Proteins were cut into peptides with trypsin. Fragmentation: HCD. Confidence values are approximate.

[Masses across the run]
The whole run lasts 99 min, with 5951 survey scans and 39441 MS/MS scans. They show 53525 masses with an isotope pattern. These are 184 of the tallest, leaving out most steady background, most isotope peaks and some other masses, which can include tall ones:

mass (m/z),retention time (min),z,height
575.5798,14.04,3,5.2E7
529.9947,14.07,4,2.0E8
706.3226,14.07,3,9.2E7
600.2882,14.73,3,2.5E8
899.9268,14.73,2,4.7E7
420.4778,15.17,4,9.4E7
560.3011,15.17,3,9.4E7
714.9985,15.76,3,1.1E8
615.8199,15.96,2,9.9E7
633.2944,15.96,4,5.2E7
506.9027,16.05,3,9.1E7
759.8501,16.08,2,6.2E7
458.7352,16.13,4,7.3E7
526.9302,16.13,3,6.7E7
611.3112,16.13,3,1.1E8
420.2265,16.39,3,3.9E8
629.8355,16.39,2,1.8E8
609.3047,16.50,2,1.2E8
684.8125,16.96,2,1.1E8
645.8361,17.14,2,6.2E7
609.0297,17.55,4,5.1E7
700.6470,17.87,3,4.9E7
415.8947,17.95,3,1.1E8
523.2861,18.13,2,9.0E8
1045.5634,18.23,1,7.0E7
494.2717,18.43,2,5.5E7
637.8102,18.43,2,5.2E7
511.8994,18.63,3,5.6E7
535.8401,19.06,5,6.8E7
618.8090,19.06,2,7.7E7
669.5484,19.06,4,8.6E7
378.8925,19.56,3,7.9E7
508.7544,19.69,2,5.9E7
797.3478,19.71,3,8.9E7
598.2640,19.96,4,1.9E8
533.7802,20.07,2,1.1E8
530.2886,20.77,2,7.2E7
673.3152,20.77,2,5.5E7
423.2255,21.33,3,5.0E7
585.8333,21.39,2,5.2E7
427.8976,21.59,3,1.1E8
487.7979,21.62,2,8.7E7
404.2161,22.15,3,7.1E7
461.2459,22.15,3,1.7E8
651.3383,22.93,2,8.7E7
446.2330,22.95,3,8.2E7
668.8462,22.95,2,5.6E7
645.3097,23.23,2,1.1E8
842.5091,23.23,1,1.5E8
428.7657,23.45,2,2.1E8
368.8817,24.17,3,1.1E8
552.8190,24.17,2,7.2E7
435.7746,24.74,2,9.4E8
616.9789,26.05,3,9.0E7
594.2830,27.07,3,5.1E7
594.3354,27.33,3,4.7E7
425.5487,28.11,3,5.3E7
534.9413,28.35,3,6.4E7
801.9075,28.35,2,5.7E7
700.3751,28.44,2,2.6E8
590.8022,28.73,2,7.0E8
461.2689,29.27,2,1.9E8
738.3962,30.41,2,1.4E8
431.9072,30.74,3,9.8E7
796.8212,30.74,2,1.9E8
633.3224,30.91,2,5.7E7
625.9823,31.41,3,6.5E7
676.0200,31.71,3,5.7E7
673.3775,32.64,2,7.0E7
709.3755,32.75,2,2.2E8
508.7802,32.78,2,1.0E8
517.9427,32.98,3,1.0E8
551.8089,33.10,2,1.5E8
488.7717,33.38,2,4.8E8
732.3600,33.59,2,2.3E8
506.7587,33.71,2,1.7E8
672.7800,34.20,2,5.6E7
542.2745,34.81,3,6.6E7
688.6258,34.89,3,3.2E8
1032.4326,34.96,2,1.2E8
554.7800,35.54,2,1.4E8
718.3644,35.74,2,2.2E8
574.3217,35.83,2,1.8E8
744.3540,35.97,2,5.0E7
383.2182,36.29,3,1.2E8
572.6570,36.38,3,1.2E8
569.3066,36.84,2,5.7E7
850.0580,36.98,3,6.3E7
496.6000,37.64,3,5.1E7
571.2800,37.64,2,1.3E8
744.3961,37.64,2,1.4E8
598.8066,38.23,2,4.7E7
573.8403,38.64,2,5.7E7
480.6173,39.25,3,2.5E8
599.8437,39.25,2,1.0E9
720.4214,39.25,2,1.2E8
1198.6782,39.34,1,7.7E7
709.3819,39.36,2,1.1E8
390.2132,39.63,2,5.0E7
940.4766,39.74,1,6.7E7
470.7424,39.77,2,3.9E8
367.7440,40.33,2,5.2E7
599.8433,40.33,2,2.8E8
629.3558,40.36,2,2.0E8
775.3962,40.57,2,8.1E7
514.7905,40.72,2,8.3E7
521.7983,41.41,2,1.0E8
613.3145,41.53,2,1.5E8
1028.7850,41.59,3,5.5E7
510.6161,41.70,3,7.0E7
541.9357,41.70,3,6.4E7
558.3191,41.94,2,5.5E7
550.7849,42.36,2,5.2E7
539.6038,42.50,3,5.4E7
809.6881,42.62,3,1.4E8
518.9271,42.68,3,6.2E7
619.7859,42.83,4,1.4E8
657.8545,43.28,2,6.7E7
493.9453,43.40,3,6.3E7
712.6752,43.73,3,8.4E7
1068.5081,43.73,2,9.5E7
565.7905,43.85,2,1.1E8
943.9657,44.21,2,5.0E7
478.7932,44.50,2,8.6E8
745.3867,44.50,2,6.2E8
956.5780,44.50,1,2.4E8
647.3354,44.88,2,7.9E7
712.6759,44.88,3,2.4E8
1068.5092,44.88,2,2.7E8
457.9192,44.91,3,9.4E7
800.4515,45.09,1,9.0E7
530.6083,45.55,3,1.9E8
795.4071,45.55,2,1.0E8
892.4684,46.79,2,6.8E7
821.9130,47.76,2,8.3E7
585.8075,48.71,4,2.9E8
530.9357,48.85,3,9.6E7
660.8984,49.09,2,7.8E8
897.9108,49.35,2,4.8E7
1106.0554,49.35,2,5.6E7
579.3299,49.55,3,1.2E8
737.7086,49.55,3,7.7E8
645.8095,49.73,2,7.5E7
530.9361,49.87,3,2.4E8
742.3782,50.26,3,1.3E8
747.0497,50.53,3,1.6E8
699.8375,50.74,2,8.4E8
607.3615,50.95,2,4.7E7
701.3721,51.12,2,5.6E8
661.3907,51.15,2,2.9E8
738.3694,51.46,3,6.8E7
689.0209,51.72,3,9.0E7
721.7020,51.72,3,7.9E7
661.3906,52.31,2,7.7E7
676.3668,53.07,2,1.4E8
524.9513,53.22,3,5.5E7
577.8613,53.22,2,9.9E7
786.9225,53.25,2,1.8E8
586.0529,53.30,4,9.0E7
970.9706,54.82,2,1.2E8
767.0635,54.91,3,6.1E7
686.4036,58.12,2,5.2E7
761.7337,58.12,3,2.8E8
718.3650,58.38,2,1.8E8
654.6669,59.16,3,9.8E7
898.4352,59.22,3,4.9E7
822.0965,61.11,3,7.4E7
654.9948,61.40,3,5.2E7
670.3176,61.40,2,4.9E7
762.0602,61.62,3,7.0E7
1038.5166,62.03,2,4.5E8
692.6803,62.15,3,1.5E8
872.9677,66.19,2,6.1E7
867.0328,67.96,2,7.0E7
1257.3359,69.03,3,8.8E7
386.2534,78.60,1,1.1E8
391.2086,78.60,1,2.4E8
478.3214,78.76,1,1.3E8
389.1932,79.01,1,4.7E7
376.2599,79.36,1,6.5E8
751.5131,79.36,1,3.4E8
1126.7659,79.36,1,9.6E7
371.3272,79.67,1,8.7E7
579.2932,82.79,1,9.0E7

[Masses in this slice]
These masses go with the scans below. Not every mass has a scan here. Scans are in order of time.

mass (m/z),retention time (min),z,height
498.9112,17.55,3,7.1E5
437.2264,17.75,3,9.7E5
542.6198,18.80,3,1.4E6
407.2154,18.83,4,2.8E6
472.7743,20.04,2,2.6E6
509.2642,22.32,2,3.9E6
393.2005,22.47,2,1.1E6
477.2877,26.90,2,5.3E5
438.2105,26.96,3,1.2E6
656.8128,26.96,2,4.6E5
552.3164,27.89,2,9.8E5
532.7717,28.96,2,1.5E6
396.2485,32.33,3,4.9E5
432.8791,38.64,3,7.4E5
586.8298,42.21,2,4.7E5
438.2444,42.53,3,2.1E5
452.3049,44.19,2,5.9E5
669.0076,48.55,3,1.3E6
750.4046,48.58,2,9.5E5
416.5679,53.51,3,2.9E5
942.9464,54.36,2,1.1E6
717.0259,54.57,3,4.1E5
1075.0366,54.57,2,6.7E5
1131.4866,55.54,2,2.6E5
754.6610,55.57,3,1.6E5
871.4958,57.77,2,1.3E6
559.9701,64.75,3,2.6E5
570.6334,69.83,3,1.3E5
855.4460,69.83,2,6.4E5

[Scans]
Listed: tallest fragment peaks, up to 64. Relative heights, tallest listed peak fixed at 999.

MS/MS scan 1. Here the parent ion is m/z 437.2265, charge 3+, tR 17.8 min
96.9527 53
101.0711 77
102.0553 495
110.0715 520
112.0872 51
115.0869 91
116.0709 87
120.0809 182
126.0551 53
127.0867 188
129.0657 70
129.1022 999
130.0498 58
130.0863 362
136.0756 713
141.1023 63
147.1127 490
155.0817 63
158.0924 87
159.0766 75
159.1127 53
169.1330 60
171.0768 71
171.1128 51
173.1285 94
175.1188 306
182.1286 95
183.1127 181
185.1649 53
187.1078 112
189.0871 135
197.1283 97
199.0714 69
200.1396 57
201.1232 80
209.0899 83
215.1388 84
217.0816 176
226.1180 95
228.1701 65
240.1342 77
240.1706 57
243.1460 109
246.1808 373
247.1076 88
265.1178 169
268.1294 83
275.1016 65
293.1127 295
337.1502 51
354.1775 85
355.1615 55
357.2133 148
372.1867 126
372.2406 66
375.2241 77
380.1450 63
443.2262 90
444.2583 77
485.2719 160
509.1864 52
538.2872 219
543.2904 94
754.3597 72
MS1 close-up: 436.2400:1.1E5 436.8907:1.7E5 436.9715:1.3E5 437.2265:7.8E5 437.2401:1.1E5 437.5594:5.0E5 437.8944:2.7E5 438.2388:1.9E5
Putative peptide: NKELASEYEVK (0.99)
Fragment matches:
mz,ion
129.1022,y1-H2O
136.0756,immonium Y
102.0553,immonium E
147.1127,y1
246.1808,y2
130.0863,y1-NH3
538.2872,y4
485.2719,b4
357.2133,y3-H2O
372.1867,b3
243.1460,b2
226.1180,b2-NH3
354.1775,b3-H2O
375.2241,y3
754.3597,y6
228.1701,y2-H2O
380.1450,int. SEY
355.1615,b3-NH3
509.1864,int. SEYE

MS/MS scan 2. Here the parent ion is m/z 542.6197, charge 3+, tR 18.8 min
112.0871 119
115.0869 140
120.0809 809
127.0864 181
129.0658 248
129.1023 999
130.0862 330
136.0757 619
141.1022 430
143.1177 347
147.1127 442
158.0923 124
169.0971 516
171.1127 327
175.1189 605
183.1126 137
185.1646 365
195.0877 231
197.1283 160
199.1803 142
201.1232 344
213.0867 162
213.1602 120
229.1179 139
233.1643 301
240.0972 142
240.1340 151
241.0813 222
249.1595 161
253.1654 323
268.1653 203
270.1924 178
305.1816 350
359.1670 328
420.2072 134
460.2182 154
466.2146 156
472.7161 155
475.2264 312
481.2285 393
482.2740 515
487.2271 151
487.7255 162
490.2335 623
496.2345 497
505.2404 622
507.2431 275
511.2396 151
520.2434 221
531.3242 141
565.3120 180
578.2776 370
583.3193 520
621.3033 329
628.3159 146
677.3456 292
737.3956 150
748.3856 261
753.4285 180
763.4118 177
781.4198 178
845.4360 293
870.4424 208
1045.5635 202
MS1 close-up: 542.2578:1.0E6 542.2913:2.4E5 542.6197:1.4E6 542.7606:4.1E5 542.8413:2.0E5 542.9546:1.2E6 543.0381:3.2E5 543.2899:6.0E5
Putative peptide: LRPDTPTPAVASDGTK (0.99)
Fragment matches:
mz,ion
129.1023,y1-H2O
175.1189,b3-H2O^2+
583.3193,b5
482.2740,b4
147.1127,y1
578.2776,y6
305.1816,y3
130.0862,y1-NH3
621.3033,y13-H2O^2+
253.1654,b2-NH3
845.4360,y9
677.3456,y7
507.2431,y5
748.3856,y8
268.1653,int. PAV
127.0864,b2-NH3^2+
565.3120,b5-H2O
753.4285,a7
781.4198,b7
270.1924,b2
763.4118,b7-H2O
420.2072,y4
112.0871,immonium R-NH3

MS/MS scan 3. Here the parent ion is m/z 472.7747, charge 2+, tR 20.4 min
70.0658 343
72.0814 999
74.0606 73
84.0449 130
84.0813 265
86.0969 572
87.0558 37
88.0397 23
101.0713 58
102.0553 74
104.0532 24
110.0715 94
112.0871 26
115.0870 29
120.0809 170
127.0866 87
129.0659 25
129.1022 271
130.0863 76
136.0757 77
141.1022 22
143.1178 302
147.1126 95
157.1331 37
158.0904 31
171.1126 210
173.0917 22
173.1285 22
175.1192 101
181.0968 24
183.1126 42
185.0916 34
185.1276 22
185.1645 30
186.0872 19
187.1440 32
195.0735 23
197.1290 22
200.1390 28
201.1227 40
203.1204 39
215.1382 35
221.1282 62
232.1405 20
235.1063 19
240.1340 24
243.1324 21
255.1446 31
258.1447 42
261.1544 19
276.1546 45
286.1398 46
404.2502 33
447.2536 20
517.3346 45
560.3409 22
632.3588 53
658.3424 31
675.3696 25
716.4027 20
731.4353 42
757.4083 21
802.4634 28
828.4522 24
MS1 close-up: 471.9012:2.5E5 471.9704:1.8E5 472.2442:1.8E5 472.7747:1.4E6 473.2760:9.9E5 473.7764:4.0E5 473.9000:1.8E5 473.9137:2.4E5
Putative peptide: [+43.0058]-VAVDLKEK (0.35); else VAVDLK[+43.0058]EK (0.35)
Fragment matches (top candidate):
mz,ion
72.0814,immonium V
86.0969,immonium L/I
129.1022,y1-H2O
84.0813,immonium K-NH3
84.0449,immonium E-H2O
147.1126,y1
130.0863,y1-NH3
102.0553,immonium E
632.3588,y5
286.1398,int. AVD
517.3346,y4
276.1546,y2
258.1447,y2-H2O
731.4353,y6
404.2502,y3
115.0870,a1
802.4634,y7
88.0397,immonium D

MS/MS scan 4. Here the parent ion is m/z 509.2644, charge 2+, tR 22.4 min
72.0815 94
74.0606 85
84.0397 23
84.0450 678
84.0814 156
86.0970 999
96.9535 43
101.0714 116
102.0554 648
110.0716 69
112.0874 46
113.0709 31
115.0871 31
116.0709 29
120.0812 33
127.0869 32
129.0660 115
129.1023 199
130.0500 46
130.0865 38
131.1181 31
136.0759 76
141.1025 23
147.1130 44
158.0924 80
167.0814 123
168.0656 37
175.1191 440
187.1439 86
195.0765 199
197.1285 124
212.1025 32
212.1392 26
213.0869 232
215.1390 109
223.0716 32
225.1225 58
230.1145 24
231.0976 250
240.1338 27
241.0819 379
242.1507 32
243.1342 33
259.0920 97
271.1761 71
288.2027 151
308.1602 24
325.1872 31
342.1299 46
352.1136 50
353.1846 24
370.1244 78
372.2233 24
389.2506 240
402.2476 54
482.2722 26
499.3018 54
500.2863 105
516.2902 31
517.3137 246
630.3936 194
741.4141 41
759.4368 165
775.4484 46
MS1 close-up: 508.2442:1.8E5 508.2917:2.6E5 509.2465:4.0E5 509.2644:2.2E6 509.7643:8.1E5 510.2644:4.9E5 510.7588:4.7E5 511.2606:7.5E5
Putative peptide: EEELQTLR (0.99)
Fragment matches:
mz,ion
86.0970,immonium L/I
84.0450,immonium E-H2O
102.0554,a1
175.1191,y1
241.0819,b2-H2O
231.0976,a2
517.3137,y4
389.2506,y3
630.3936,y5
759.4368,y6
288.2027,y2
197.1285,int. TL-H2O
101.0714,immonium Q
215.1390,int. TL
500.2863,y4-NH3
259.0920,b2
187.1439,int. TL-CO
74.0606,immonium T
158.0924,y1-NH3
370.1244,b3-H2O
271.1761,y2-NH3
225.1225,int. EL-H2O
499.3018,y4-H2O
112.0874,immonium R-NH3
243.1342,int. EL
212.1025,int. QT-H2O
242.1507,int. LQ
230.1145,int. QT
372.2233,y3-NH3

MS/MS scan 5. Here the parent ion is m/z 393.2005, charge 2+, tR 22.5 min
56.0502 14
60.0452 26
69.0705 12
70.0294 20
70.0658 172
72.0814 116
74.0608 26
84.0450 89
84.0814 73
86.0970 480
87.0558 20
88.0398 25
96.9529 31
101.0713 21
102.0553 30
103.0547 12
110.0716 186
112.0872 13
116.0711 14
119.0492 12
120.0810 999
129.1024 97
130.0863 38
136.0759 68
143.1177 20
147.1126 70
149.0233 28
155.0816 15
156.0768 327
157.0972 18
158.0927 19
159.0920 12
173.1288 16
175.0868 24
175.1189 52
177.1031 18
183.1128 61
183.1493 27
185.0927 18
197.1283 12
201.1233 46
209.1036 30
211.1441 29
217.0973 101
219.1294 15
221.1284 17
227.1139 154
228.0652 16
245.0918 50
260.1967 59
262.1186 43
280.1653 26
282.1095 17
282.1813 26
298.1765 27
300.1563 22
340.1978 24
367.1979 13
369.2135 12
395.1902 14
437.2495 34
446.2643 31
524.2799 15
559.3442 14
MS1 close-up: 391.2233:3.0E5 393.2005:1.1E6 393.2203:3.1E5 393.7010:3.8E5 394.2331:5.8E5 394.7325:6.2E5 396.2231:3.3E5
Putative peptide: FNSPLAH (0.95)
Fragment matches:
mz,ion
120.0810,immonium F
86.0970,immonium L/I
156.0768,y1
110.0716,immonium H
70.0658,immonium P
227.1139,y2
245.0918,b2-NH3
262.1186,b2
437.2495,y4
209.1036,y2-H2O
211.1441,int. PL
183.1493,int. PL-CO
298.1765,int. SPL
280.1653,int. SPL-H2O
60.0452,immonium S
282.1813,int. PLA
340.1978,y3
87.0558,immonium N
185.0927,int. SP
157.0972,int. SP-CO
524.2799,y5
219.1294,y4^2+
369.2135,int. SPLA

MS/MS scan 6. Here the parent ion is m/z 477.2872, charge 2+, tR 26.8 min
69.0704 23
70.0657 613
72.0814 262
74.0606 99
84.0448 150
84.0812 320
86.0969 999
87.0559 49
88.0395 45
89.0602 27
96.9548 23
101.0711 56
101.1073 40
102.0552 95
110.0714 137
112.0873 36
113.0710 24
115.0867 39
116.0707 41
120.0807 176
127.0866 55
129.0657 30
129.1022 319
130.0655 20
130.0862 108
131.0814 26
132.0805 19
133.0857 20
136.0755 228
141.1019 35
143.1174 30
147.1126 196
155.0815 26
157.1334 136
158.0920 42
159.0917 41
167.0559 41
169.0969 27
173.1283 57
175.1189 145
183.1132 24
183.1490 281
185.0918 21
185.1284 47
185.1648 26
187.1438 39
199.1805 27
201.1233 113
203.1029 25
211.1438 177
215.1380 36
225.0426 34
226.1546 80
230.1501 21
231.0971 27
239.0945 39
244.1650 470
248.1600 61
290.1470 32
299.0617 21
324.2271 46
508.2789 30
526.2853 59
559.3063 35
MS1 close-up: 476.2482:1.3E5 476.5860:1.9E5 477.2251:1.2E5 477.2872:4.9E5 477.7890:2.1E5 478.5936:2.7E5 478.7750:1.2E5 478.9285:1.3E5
Putative peptide: LAPILSDPK (0.95)
Fragment matches:
mz,ion
86.0969,immonium L/I
70.0657,immonium P
244.1650,y2
84.0812,immonium K-NH3
129.1022,y1-H2O
147.1126,y1
157.1334,a2
130.0862,y1-NH3
226.1546,y2-H2O
526.2853,int. PILSD
185.1284,b2
324.2271,int. PIL
88.0395,immonium D
101.1073,immonium K
559.3063,y5

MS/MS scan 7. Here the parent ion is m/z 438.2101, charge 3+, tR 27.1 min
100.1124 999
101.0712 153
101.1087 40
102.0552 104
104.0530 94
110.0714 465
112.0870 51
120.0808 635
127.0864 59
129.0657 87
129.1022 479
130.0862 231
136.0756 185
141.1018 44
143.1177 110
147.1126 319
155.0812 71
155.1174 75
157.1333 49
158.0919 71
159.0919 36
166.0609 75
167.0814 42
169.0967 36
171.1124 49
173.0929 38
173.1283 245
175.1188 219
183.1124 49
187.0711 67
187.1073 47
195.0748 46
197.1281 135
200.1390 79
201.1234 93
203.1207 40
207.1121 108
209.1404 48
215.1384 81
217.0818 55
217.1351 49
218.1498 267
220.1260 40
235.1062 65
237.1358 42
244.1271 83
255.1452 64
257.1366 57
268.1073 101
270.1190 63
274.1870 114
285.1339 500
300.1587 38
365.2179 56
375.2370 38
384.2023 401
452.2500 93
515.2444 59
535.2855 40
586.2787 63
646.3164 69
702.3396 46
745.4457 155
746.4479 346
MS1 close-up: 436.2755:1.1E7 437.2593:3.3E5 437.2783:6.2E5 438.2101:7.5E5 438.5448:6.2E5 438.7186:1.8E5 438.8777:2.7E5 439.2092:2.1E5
Putative peptide: FHVMAQM[+15.9949]SFAK (0.99)
Fragment matches:
mz,ion
120.0808,immonium F
285.1339,b2
129.1022,y1-H2O
110.0714,immonium H
384.2023,b3
147.1126,y1
218.1498,y2
130.0862,y1-NH3
101.0712,immonium Q
104.0530,immonium M
452.2500,y4
201.1234,y2-NH3
200.1390,y2-H2O
586.2787,b5
515.2444,b4
257.1366,a2
365.2179,y3
183.1124,y3^2+
535.2855,y5-CH4SO
101.1087,immonium K

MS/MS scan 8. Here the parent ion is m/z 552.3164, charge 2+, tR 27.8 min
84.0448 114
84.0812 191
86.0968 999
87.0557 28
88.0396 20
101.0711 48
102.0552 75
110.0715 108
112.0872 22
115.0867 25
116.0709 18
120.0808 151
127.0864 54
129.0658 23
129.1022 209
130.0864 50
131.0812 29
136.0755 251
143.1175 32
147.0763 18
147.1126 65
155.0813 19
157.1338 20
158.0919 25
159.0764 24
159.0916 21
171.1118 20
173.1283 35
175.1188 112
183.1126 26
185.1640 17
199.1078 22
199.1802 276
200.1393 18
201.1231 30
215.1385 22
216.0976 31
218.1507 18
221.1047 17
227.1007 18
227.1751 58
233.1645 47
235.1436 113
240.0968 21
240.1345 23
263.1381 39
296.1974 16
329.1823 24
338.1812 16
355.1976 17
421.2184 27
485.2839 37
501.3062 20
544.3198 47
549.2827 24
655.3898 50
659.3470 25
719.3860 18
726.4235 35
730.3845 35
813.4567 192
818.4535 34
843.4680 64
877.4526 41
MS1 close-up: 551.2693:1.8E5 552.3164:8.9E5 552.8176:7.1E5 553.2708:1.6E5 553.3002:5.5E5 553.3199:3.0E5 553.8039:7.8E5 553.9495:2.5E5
Putative peptide: LISAGIVQM[+15.9949]R (0.90)
Fragment matches:
mz,ion
86.0968,immonium L/I
199.1802,a2
813.4567,y8-CH4SO
84.0448,immonium Q-NH3
175.1188,y1
227.1751,b2
655.3898,y6-CH4SO
101.0711,immonium Q
877.4526,y8
485.2839,y4-CH4SO
726.4235,y7-CH4SO
216.0976,int. SAG
158.0919,y1-NH3
329.1823,int. ISAG
549.2827,y4
112.0872,immonium R-NH3
719.3860,y6
296.1974,b3-H2O
Another precursor seems to contribute: YVLADAQVAR, 2+, precursor 553.30. Ions: b2 263.1381, y5 544.3198, y6 659.3470, y7 730.3845, y8 843.4680

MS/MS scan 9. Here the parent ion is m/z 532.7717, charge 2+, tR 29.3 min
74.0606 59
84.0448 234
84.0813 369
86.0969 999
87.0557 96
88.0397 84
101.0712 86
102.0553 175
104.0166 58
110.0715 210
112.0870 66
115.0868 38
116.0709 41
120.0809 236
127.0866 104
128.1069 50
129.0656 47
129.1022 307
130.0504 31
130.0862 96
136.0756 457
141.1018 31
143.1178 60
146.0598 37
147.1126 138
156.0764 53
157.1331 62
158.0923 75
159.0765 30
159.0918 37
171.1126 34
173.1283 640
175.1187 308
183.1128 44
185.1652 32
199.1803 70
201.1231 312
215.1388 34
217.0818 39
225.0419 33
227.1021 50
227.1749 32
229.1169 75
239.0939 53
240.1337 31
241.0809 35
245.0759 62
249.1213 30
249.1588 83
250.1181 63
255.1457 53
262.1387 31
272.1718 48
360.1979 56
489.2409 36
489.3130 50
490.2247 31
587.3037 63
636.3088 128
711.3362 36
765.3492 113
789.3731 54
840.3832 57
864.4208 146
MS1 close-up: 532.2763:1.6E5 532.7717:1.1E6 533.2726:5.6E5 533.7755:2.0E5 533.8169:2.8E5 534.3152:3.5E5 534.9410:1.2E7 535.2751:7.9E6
Putative peptide: SIVEFENAR (0.75); else SLVEFENAR (0.20)
Fragment matches (top candidate):
mz,ion
86.0969,immonium L/I
173.1283,a2
201.1231,b2
175.1187,y1
120.0809,immonium F
84.0448,immonium E-H2O
102.0553,immonium E
864.4208,y7
636.3088,y5
765.3492,y6
87.0557,immonium N
158.0923,y1-NH3
229.1169,int. VE
112.0870,immonium R-NH3
360.1979,y3
183.1128,b2-H2O
489.2409,y4

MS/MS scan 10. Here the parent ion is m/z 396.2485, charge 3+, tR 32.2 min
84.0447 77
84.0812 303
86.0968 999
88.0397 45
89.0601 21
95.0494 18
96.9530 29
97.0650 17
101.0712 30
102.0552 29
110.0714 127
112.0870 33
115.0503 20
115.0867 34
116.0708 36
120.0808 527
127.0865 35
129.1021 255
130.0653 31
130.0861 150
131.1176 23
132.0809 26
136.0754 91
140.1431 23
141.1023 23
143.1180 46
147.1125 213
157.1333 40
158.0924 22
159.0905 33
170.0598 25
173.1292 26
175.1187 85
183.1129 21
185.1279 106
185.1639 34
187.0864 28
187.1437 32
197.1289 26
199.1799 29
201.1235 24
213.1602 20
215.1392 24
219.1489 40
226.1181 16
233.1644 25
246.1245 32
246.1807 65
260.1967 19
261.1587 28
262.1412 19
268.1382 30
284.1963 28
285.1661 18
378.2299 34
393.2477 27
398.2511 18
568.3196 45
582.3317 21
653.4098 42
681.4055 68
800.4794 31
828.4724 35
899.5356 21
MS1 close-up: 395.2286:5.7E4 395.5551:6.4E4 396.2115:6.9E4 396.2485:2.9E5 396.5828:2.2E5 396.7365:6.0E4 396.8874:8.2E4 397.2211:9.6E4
Putative peptide: LQRPSVIFVK (0.99)
Fragment matches:
mz,ion
86.0968,immonium L/I
120.0808,immonium F
84.0812,immonium K-NH3
129.1021,y1-H2O
147.1125,y1
130.0861,y1-NH3
84.0447,immonium Q-NH3
681.4055,b6
246.1807,y2
653.4098,a6
185.1639,int. VI-CO
112.0870,immonium R-NH3
101.0712,immonium Q
261.1587,int. IF
393.2477,y3
197.1289,y3^2+
233.1644,int. IF-CO
582.3317,b5
213.1602,int. VI
285.1661,int. QR
398.2511,b3

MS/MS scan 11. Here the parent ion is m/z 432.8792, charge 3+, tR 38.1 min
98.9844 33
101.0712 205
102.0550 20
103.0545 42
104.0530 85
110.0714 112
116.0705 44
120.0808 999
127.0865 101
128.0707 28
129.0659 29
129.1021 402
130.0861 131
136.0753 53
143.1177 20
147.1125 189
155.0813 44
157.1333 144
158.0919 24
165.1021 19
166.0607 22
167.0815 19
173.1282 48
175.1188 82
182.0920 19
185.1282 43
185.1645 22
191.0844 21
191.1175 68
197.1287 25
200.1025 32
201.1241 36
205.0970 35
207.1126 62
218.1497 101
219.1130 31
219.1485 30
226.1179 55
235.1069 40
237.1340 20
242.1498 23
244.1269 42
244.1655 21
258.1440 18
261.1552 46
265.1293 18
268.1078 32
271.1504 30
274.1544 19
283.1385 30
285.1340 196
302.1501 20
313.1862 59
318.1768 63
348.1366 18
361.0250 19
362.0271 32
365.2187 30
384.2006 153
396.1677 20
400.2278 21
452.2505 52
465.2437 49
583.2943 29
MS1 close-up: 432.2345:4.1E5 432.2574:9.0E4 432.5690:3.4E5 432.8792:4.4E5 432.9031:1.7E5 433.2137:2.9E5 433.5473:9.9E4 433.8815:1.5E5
Compared with scan 7, the neutral mass is about 15.99 Da lighter. Shared peaks include that scan's b2, b3, y1, y2, y3 and y4.
Putative peptide: FHVMAQMSFAK (0.99)
Fragment matches:
mz,ion
120.0808,immonium F
129.1021,y1-H2O
101.0712,immonium Q
285.1340,b2
147.1125,y1
384.2006,b3
130.0861,y1-NH3
110.0714,immonium H
218.1497,y2
104.0530,immonium M
191.1175,int. FA-CO
207.1126,int. SF-CO
452.2505,y4
235.1069,int. SF
201.1241,y2-NH3
200.1025,int. AQ
219.1130,int. FA
365.2187,y3
583.2943,y5
237.1340,int. HV

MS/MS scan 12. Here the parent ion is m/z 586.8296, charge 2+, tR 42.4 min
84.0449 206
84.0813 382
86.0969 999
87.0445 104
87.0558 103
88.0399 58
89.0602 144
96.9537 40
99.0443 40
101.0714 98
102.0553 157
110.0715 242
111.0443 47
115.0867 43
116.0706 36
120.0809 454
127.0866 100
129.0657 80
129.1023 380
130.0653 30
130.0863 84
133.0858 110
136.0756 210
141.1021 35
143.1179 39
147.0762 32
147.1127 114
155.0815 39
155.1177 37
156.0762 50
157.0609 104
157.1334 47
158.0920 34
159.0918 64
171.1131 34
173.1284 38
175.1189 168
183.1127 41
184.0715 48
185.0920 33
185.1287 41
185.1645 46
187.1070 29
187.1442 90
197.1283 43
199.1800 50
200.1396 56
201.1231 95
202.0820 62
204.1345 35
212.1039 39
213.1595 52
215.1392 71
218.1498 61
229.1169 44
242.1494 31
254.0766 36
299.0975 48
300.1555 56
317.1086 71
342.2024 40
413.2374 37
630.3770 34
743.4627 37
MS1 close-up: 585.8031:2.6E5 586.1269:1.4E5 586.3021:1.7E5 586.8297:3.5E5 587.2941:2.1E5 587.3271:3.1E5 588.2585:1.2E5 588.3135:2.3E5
Putative peptide: [+57.0215]-GSDILVEAIAK (0.70)
Fragment matches:
mz,ion
86.0969,immonium L/I
84.0813,immonium K-NH3
129.1023,y1-H2O
84.0449,immonium E-H2O
102.0553,immonium E
147.1127,y1
87.0558,a1
201.1231,y2-NH3
130.0863,y1-NH3
317.1086,b3
202.0820,b2
218.1498,y2
88.0399,immonium D
200.1396,y2-H2O
300.1555,int. VEA
299.0975,b3-H2O
184.0715,b2-H2O
342.2024,int. DIL
413.2374,int. LVEA
743.4627,y7
630.3770,y6

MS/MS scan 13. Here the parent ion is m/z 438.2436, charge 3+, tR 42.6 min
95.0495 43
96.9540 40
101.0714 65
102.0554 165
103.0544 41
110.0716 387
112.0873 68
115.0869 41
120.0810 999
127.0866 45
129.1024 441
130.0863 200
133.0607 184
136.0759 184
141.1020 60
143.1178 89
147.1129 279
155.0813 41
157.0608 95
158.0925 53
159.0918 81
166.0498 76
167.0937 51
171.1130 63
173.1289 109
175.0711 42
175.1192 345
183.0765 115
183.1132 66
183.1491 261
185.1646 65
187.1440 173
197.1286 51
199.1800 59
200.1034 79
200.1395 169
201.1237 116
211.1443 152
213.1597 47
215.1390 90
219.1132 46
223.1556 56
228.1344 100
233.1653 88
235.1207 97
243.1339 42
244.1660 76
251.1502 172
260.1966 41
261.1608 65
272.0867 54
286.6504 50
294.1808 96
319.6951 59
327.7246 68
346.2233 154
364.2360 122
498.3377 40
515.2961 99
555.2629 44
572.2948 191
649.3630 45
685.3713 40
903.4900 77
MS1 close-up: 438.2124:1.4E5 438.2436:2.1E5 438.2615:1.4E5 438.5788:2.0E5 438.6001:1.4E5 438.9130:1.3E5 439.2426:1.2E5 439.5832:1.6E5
Putative peptide: AQPLFAIPHYR (0.99)
Fragment matches:
mz,ion
120.0810,immonium F
110.0716,immonium H
175.1192,y1
572.2948,y4
136.0759,immonium Y
183.0765,b2-NH3
200.1034,b2
903.4900,y7
112.0873,immonium R-NH3
101.0714,immonium Q
158.0925,y1-NH3
286.6504,y4^2+
555.2629,y4-NH3

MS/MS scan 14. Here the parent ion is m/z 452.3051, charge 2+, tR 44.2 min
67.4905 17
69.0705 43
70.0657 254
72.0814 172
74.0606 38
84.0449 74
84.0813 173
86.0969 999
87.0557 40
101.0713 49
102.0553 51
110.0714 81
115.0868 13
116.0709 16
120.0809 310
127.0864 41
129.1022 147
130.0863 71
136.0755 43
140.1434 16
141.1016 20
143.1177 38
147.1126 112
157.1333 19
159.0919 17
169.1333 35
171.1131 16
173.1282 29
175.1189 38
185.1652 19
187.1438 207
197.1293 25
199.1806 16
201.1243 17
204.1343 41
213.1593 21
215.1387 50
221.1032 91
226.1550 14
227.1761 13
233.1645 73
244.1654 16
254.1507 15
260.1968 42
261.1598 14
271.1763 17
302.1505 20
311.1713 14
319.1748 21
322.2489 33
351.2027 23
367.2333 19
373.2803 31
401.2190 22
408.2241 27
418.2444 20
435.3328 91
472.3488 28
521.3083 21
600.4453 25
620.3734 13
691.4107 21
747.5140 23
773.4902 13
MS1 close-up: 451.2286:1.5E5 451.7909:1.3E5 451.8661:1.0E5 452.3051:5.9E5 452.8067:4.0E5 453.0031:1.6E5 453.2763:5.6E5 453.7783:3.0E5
Putative peptide: IFK[+43.0058]VLLK (0.35); else [+43.0058]-IFKVLLK (0.35)
Fragment matches (top candidate):
mz,ion
86.0969,immonium L/I
120.0809,immonium F
84.0813,immonium K-NH3
72.0814,immonium V
129.1022,y1-H2O
147.1126,y1
233.1645,a2
130.0863,y1-NH3
260.1968,y2
373.2803,y3
472.3488,y4
213.1593,int. VL
319.1748,int. FK[+43.0058]
418.2444,int. FK[+43.0058]V
185.1652,int. VL-CO
271.1763,int. K[+43.0058]V
199.1806,int. LL-CO
261.1598,b2
227.1761,int. LL
773.4902,y6-NH3

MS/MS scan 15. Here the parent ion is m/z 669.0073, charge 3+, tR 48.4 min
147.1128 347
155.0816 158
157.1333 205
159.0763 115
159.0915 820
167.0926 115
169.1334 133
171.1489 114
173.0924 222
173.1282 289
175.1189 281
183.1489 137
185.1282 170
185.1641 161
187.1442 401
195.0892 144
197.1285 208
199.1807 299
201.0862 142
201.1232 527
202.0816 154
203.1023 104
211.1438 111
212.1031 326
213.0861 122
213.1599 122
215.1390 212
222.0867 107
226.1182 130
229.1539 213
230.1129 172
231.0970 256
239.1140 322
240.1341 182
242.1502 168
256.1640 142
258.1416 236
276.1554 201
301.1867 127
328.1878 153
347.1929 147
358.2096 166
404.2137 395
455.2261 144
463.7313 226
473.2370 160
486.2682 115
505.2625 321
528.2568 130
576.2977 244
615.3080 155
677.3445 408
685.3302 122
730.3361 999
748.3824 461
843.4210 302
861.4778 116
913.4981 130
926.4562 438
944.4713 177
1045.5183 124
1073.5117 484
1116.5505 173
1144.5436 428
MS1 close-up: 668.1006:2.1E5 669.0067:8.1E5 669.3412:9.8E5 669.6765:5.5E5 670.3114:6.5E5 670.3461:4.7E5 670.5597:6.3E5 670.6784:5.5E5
Putative peptide: VRTEEDLTEAIATATGAEK (0.99)
Fragment matches:
mz,ion
730.3361,b6
1073.5117,b9
748.3824,y8
926.4562,b8-H2O
1144.5436,b10
677.3445,y7
187.1442,int. LT-CO
404.2137,y4
147.1128,y1
212.1031,int. ATG-H2O
505.2625,y5
843.4210,b7
231.0970,int. TE
576.2977,y6
258.1416,y2-H2O
463.7313,b8-H2O^2+
173.0924,int. AT
215.1390,int. LT
197.1285,int. LT-H2O
157.1333,int. AI-CO
276.1554,y2
944.4713,b8
1116.5505,a10
230.1129,int. ATG
185.1282,int. AI
155.0816,int. AT-H2O
615.3080,b5
347.1929,y3
201.0862,int. EA
256.1640,int. AIA
528.2568,b9-H2O^2+
1045.5183,a9
213.0861,int. TE-H2O
486.2682,b4
159.0763,int. TG
203.1023,int. TE-CO

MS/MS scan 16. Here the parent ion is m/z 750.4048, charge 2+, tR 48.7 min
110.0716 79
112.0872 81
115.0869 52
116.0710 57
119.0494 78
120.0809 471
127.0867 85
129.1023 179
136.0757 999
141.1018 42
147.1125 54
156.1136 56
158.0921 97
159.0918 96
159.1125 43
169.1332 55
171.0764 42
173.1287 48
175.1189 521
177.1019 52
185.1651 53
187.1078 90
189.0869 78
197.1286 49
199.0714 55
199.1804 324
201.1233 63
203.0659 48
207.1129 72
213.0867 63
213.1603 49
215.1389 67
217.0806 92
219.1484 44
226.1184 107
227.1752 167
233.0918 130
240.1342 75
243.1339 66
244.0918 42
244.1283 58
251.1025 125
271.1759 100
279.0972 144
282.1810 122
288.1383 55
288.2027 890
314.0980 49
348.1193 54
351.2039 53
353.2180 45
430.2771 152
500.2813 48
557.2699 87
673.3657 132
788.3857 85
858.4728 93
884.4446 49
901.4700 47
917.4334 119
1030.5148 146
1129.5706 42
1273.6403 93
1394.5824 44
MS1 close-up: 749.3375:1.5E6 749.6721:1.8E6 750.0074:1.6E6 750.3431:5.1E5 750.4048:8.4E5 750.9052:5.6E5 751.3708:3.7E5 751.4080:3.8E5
Putative peptide: LLGSVLEDQDAALR (0.99)
Fragment matches:
mz,ion
288.2027,y2
175.1189,y1
199.1804,a2
227.1752,b2
430.2771,y4
1030.5148,y9
673.3657,y6
917.4334,y8
226.1184,int. GSV-H2O
271.1759,y2-NH3
158.0921,y1-NH3
1273.6403,y12
788.3857,y7
112.0872,immonium R-NH3
244.1283,int. GSV
353.2180,b4-H2O

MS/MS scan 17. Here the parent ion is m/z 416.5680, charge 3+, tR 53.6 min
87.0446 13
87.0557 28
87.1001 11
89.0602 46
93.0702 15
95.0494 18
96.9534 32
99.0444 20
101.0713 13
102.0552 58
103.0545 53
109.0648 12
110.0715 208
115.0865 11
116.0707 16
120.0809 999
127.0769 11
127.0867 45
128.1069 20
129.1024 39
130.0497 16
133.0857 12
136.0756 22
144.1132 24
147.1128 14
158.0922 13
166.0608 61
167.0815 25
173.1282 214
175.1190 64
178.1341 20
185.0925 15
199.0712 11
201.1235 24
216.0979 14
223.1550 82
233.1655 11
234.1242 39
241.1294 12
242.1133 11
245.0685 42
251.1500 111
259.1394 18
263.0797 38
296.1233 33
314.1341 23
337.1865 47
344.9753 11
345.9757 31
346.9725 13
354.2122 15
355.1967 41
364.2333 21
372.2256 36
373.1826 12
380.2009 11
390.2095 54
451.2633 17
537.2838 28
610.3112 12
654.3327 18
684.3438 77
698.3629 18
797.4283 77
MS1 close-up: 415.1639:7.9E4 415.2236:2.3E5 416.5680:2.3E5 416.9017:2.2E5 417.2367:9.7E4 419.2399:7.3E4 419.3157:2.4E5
Putative peptide: SLIHIFFSQR (0.99)
Fragment matches:
mz,ion
120.0809,immonium F
173.1282,a2
110.0715,immonium H
251.1500,int. IH
223.1550,int. IH-CO
684.3438,y5
797.4283,y6
175.1190,y1
390.2095,y3
537.2838,y4
201.1235,b2
364.2333,int. LIH
451.2633,b4
216.0979,int. SQ
158.0922,y1-NH3
101.0713,immonium Q
373.1826,y3-NH3

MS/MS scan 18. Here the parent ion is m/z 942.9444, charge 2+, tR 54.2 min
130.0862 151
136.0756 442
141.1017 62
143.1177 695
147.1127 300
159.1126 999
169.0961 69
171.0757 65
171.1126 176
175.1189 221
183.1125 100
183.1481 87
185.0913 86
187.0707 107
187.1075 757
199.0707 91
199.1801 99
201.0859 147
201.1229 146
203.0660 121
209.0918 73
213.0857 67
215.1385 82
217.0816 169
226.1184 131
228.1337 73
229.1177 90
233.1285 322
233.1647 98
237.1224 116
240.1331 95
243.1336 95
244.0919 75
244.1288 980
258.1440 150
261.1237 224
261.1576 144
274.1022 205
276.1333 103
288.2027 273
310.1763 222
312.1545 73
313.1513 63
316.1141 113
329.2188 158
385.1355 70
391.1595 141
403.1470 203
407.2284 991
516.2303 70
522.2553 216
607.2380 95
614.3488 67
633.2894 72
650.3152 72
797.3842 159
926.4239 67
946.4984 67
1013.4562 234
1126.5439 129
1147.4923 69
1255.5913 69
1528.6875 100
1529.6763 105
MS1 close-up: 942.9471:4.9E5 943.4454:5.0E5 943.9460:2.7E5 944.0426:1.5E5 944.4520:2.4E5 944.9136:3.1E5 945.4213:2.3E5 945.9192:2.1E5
Putative peptide: SVGISDAEISEFQDPYK (0.99)
Fragment matches:
mz,ion
159.1126,a2
407.2284,y3
244.1288,b3
187.1075,b2
143.1177,int. GI-CO
136.0756,immonium Y
233.1285,int. PY-CO
147.1127,y1
1013.4562,y8
261.1237,int. PY
310.1763,y2
522.2553,y4
274.1022,int. SDA
403.1470,int. SDAE
171.1126,int. GI
217.0816,int. SE
797.3842,y6
130.0862,y1-NH3
258.1440,int. GIS
201.0859,int. AE
201.1229,int. IS
391.1595,int. FQD
226.1184,b3-H2O
1126.5439,y9
203.0660,int. SD
316.1141,int. DAE
187.0707,int. DA
276.1333,int. FQ
183.1125,int. IS-H2O
1528.6875,y13
240.1331,int. GIS-H2O
243.1336,int. EI
199.0707,int. SE-H2O
185.0913,int. DP-CO
215.1385,int. EI-CO
244.0919,int. QD
633.2894,y5-NH3
650.3152,y5
1255.5913,y10
169.0961,b2-H2O
213.0857,int. DP
926.4239,y7

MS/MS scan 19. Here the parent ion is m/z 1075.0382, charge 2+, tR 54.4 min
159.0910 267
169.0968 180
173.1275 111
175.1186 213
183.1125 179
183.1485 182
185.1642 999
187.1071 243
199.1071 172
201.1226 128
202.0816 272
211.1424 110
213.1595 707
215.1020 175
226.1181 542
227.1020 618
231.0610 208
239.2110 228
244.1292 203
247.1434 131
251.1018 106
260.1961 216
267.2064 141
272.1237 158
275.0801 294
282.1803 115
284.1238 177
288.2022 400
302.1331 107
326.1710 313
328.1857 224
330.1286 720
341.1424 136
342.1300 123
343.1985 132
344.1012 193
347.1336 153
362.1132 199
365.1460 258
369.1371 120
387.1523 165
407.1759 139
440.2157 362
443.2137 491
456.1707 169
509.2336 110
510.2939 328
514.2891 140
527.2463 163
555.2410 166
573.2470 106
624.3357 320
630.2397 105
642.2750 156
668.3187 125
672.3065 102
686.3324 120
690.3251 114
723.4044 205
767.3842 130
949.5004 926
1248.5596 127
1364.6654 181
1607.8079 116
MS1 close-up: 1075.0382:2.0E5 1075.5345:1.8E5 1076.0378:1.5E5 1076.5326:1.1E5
Putative peptide: LVDDVGSVVNSDPEVNSYLK (0.99)
Fragment matches:
mz,ion
185.1642,a2
949.5004,y8
330.1286,int. VDD
213.1595,b2
226.1181,int. VGS-H2O
443.2137,b4
440.2157,int. PEVN
510.2939,y4
624.3357,y5
326.1710,int. PEV
365.1460,int. NSY
328.1857,b3
260.1961,y2
723.4044,y6
244.1292,int. VGS
1364.6654,y12
387.1523,int. DDVG
527.2463,int. PEVNS
272.1237,int. DVG
347.1336,int. NSY-H2O
343.1985,int. VGSV
767.3842,b8-H2O
1248.5596,y11-NH3
668.3187,b7-H2O
342.1300,int. DPE
686.3324,b7
1607.8079,y15

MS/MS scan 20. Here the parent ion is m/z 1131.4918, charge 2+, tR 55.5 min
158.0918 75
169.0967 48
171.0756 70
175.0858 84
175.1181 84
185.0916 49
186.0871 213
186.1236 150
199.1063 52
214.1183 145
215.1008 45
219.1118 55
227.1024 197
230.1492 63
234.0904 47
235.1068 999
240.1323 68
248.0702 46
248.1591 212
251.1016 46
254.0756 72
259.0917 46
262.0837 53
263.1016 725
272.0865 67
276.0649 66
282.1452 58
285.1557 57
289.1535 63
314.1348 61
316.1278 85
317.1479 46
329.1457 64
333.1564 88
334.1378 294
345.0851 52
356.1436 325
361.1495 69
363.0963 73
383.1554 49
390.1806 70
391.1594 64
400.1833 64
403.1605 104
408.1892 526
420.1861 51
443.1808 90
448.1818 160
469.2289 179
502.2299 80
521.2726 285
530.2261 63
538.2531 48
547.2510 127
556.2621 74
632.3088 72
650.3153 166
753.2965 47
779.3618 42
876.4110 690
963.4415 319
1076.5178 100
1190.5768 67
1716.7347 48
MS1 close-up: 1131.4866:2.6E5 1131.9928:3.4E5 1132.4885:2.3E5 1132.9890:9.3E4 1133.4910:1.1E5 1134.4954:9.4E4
Putative peptide: DFANVDC[+57.0215]SYNLSPEELC[+57.0215]TK (0.99)
Fragment matches:
mz,ion
235.1068,a2
263.1016,b2
876.4110,y7
408.1892,y3
356.1436,int. PEE
963.4415,y8
334.1378,b3
521.2726,y4
186.0871,int. AN
248.1591,y2
227.1024,int. PE
469.2289,int. PEEL
650.3153,y5
448.1818,b4
186.1236,int. NV-CO
214.1183,int. NV
547.2510,b5
403.1605,int. ELC[+57.0215]
1076.5178,y9
333.1564,int. FAN
316.1278,b3-H2O
158.0918,int. AN-CO
363.0963,int. DC[+57.0215]S
632.3088,y5-H2O
390.1806,y3-H2O
1190.5768,y10
276.0649,int. DC[+57.0215]
391.1594,y3-NH3
400.1833,int. ANVD
329.1457,int. NVD
530.2261,b5-NH3
230.1492,y2-H2O
314.1348,int. SPE
285.1557,int. ANV
219.1118,int. FA
262.0837,int. C[+57.0215]T
345.0851,int. DC[+57.0215]S-H2O
199.1063,int. PE-CO
420.1861,a4
185.0916,int. SP
234.0904,int. C[+57.0215]T-CO
248.0702,int. C[+57.0215]S
251.1016,int. SY
259.0917,int. EE
215.1008,int. VD
779.3618,y6

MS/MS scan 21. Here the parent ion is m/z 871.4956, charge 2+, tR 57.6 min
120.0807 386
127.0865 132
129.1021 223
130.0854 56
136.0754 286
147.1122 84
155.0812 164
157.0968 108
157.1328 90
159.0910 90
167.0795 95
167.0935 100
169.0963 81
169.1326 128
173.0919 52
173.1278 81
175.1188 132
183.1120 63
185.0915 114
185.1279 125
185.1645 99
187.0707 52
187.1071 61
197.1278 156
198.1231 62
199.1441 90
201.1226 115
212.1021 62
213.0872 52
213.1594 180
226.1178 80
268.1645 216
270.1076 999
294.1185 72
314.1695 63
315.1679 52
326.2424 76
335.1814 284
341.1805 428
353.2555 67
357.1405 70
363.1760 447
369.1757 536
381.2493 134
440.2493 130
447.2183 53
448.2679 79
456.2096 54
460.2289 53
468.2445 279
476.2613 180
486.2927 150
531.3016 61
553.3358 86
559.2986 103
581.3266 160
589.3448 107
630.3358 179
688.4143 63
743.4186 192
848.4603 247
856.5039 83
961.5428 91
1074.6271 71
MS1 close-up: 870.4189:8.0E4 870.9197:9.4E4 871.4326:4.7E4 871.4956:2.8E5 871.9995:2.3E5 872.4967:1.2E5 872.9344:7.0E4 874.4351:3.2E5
Putative peptide: LSPGDVVIIPAGHPVAIS (0.70)
Fragment matches:
mz,ion
848.4603,y9
486.2927,y5
201.1226,b2
961.5428,y10
173.1278,a2
1074.6271,y11
183.1120,b2-H2O

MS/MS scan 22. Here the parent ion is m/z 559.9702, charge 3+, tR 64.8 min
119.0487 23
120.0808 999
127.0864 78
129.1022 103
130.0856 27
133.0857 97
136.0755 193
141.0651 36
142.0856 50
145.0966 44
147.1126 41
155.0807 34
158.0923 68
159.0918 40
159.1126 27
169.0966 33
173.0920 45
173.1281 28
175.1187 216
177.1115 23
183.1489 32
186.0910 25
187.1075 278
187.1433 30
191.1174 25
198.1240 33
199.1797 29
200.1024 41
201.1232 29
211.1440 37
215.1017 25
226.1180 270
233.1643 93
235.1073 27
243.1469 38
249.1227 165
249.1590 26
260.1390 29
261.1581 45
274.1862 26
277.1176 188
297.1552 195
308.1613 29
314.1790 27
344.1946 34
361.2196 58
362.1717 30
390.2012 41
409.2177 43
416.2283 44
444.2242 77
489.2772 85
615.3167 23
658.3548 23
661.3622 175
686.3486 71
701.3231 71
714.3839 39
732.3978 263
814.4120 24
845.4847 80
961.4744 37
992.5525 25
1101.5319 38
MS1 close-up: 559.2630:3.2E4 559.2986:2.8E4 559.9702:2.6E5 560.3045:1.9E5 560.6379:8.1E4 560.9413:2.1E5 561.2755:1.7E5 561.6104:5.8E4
Putative peptide: FELPQAFIATAQSVR (0.99)
Fragment matches:
mz,ion
120.0808,immonium F
187.1075,int. SV
226.1180,int. PQ
732.3978,y7
175.1187,y1
297.1552,int. PQA
277.1176,b2
661.3622,y6
249.1227,a2
233.1643,int. FI-CO
489.2772,y4
845.4847,y8
444.2242,int. PQAF
686.3486,b6
158.0923,y1-NH3
361.2196,y3
173.0920,int. AT
261.1581,int. FI
145.0966,int. AT-CO
200.1024,int. QA
390.2012,b3
714.3839,y7-H2O
211.1440,int. LP
155.0807,int. AT-H2O
344.1946,y3-NH3
198.1240,int. PQ-CO
169.0966,int. SV-H2O
183.1489,int. LP-CO
159.1126,int. SV-CO
274.1862,y2
992.5525,y9
615.3167,b5
658.3548,a6

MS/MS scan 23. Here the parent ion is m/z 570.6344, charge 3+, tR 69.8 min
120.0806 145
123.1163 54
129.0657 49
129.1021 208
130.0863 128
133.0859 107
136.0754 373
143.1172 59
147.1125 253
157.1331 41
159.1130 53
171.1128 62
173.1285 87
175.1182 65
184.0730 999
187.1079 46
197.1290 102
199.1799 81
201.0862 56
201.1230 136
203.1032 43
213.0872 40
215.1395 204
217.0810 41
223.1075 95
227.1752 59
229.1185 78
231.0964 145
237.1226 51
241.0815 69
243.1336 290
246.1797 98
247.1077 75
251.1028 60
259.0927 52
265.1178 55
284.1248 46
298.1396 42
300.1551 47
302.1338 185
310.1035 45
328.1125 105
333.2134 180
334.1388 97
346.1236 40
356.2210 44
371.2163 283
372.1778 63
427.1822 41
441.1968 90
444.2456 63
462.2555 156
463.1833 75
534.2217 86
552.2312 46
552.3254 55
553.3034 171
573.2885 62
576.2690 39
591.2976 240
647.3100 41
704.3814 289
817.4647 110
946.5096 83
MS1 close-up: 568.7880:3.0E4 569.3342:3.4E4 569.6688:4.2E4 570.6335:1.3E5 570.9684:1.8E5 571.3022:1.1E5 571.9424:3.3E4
Putative peptide: LSYTEAVEILEESVK (0.99)
Fragment matches:
mz,ion
136.0754,immonium Y
704.3814,y6
147.1125,y1
591.2976,y5
129.1021,y1-H2O
302.1338,int. TEA
333.2134,y3
462.2555,y4
201.1230,b2
130.0863,y1-NH3
817.4647,y7
328.1125,int. EES-H2O
246.1797,y2
173.1285,a2
946.5096,y8
444.2456,y4-H2O
372.1778,int. LEE
573.2885,y5-H2O
300.1551,int. EAV
284.1248,int. TEA-H2O
346.1236,int. EES
576.2690,b5-H2O

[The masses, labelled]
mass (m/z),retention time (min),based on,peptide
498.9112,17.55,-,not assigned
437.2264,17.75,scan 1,NKELASEYEVK
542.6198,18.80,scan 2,LRPDTPTPAVASDGTK
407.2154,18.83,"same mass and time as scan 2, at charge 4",LRPDTPTPAVASDGTK
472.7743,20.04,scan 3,[+43.0058]-VAVDLKEK (only a guess)
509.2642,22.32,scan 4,EEELQTLR
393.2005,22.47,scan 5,FNSPLAH
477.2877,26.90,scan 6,LAPILSDPK
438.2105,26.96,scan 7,FHVMAQM[+15.9949]SFAK
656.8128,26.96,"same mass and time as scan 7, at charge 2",FHVMAQM[+15.9949]SFAK
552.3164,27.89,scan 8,LISAGIVQM[+15.9949]R
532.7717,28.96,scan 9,SIVEFENAR (I or L uncertain)
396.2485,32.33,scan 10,LQRPSVIFVK
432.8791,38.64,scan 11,FHVMAQMSFAK
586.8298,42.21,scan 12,[+57.0215]-GSDILVEAIAK (uncertain)
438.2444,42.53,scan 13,AQPLFAIPHYR
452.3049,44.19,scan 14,IFK[+43.0058]VLLK (only a guess)
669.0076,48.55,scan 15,VRTEEDLTEAIATATGAEK
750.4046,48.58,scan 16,LLGSVLEDQDAALR
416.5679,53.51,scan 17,SLIHIFFSQR
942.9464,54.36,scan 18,SVGISDAEISEFQDPYK
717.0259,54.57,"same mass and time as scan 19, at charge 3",LVDDVGSVVNSDPEVNSYLK
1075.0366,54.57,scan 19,LVDDVGSVVNSDPEVNSYLK
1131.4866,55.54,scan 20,DFANVDC[+57.0215]SYNLSPEELC[+57.0215]TK
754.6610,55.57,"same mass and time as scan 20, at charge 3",DFANVDC[+57.0215]SYNLSPEELC[+57.0215]TK
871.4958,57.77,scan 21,LSPGDVVIIPAGHPVAIS (uncertain)
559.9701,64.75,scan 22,FELPQAFIATAQSVR
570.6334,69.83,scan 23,LSYTEAVEILEESVK
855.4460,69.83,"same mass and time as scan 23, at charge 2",LSYTEAVEILEESVK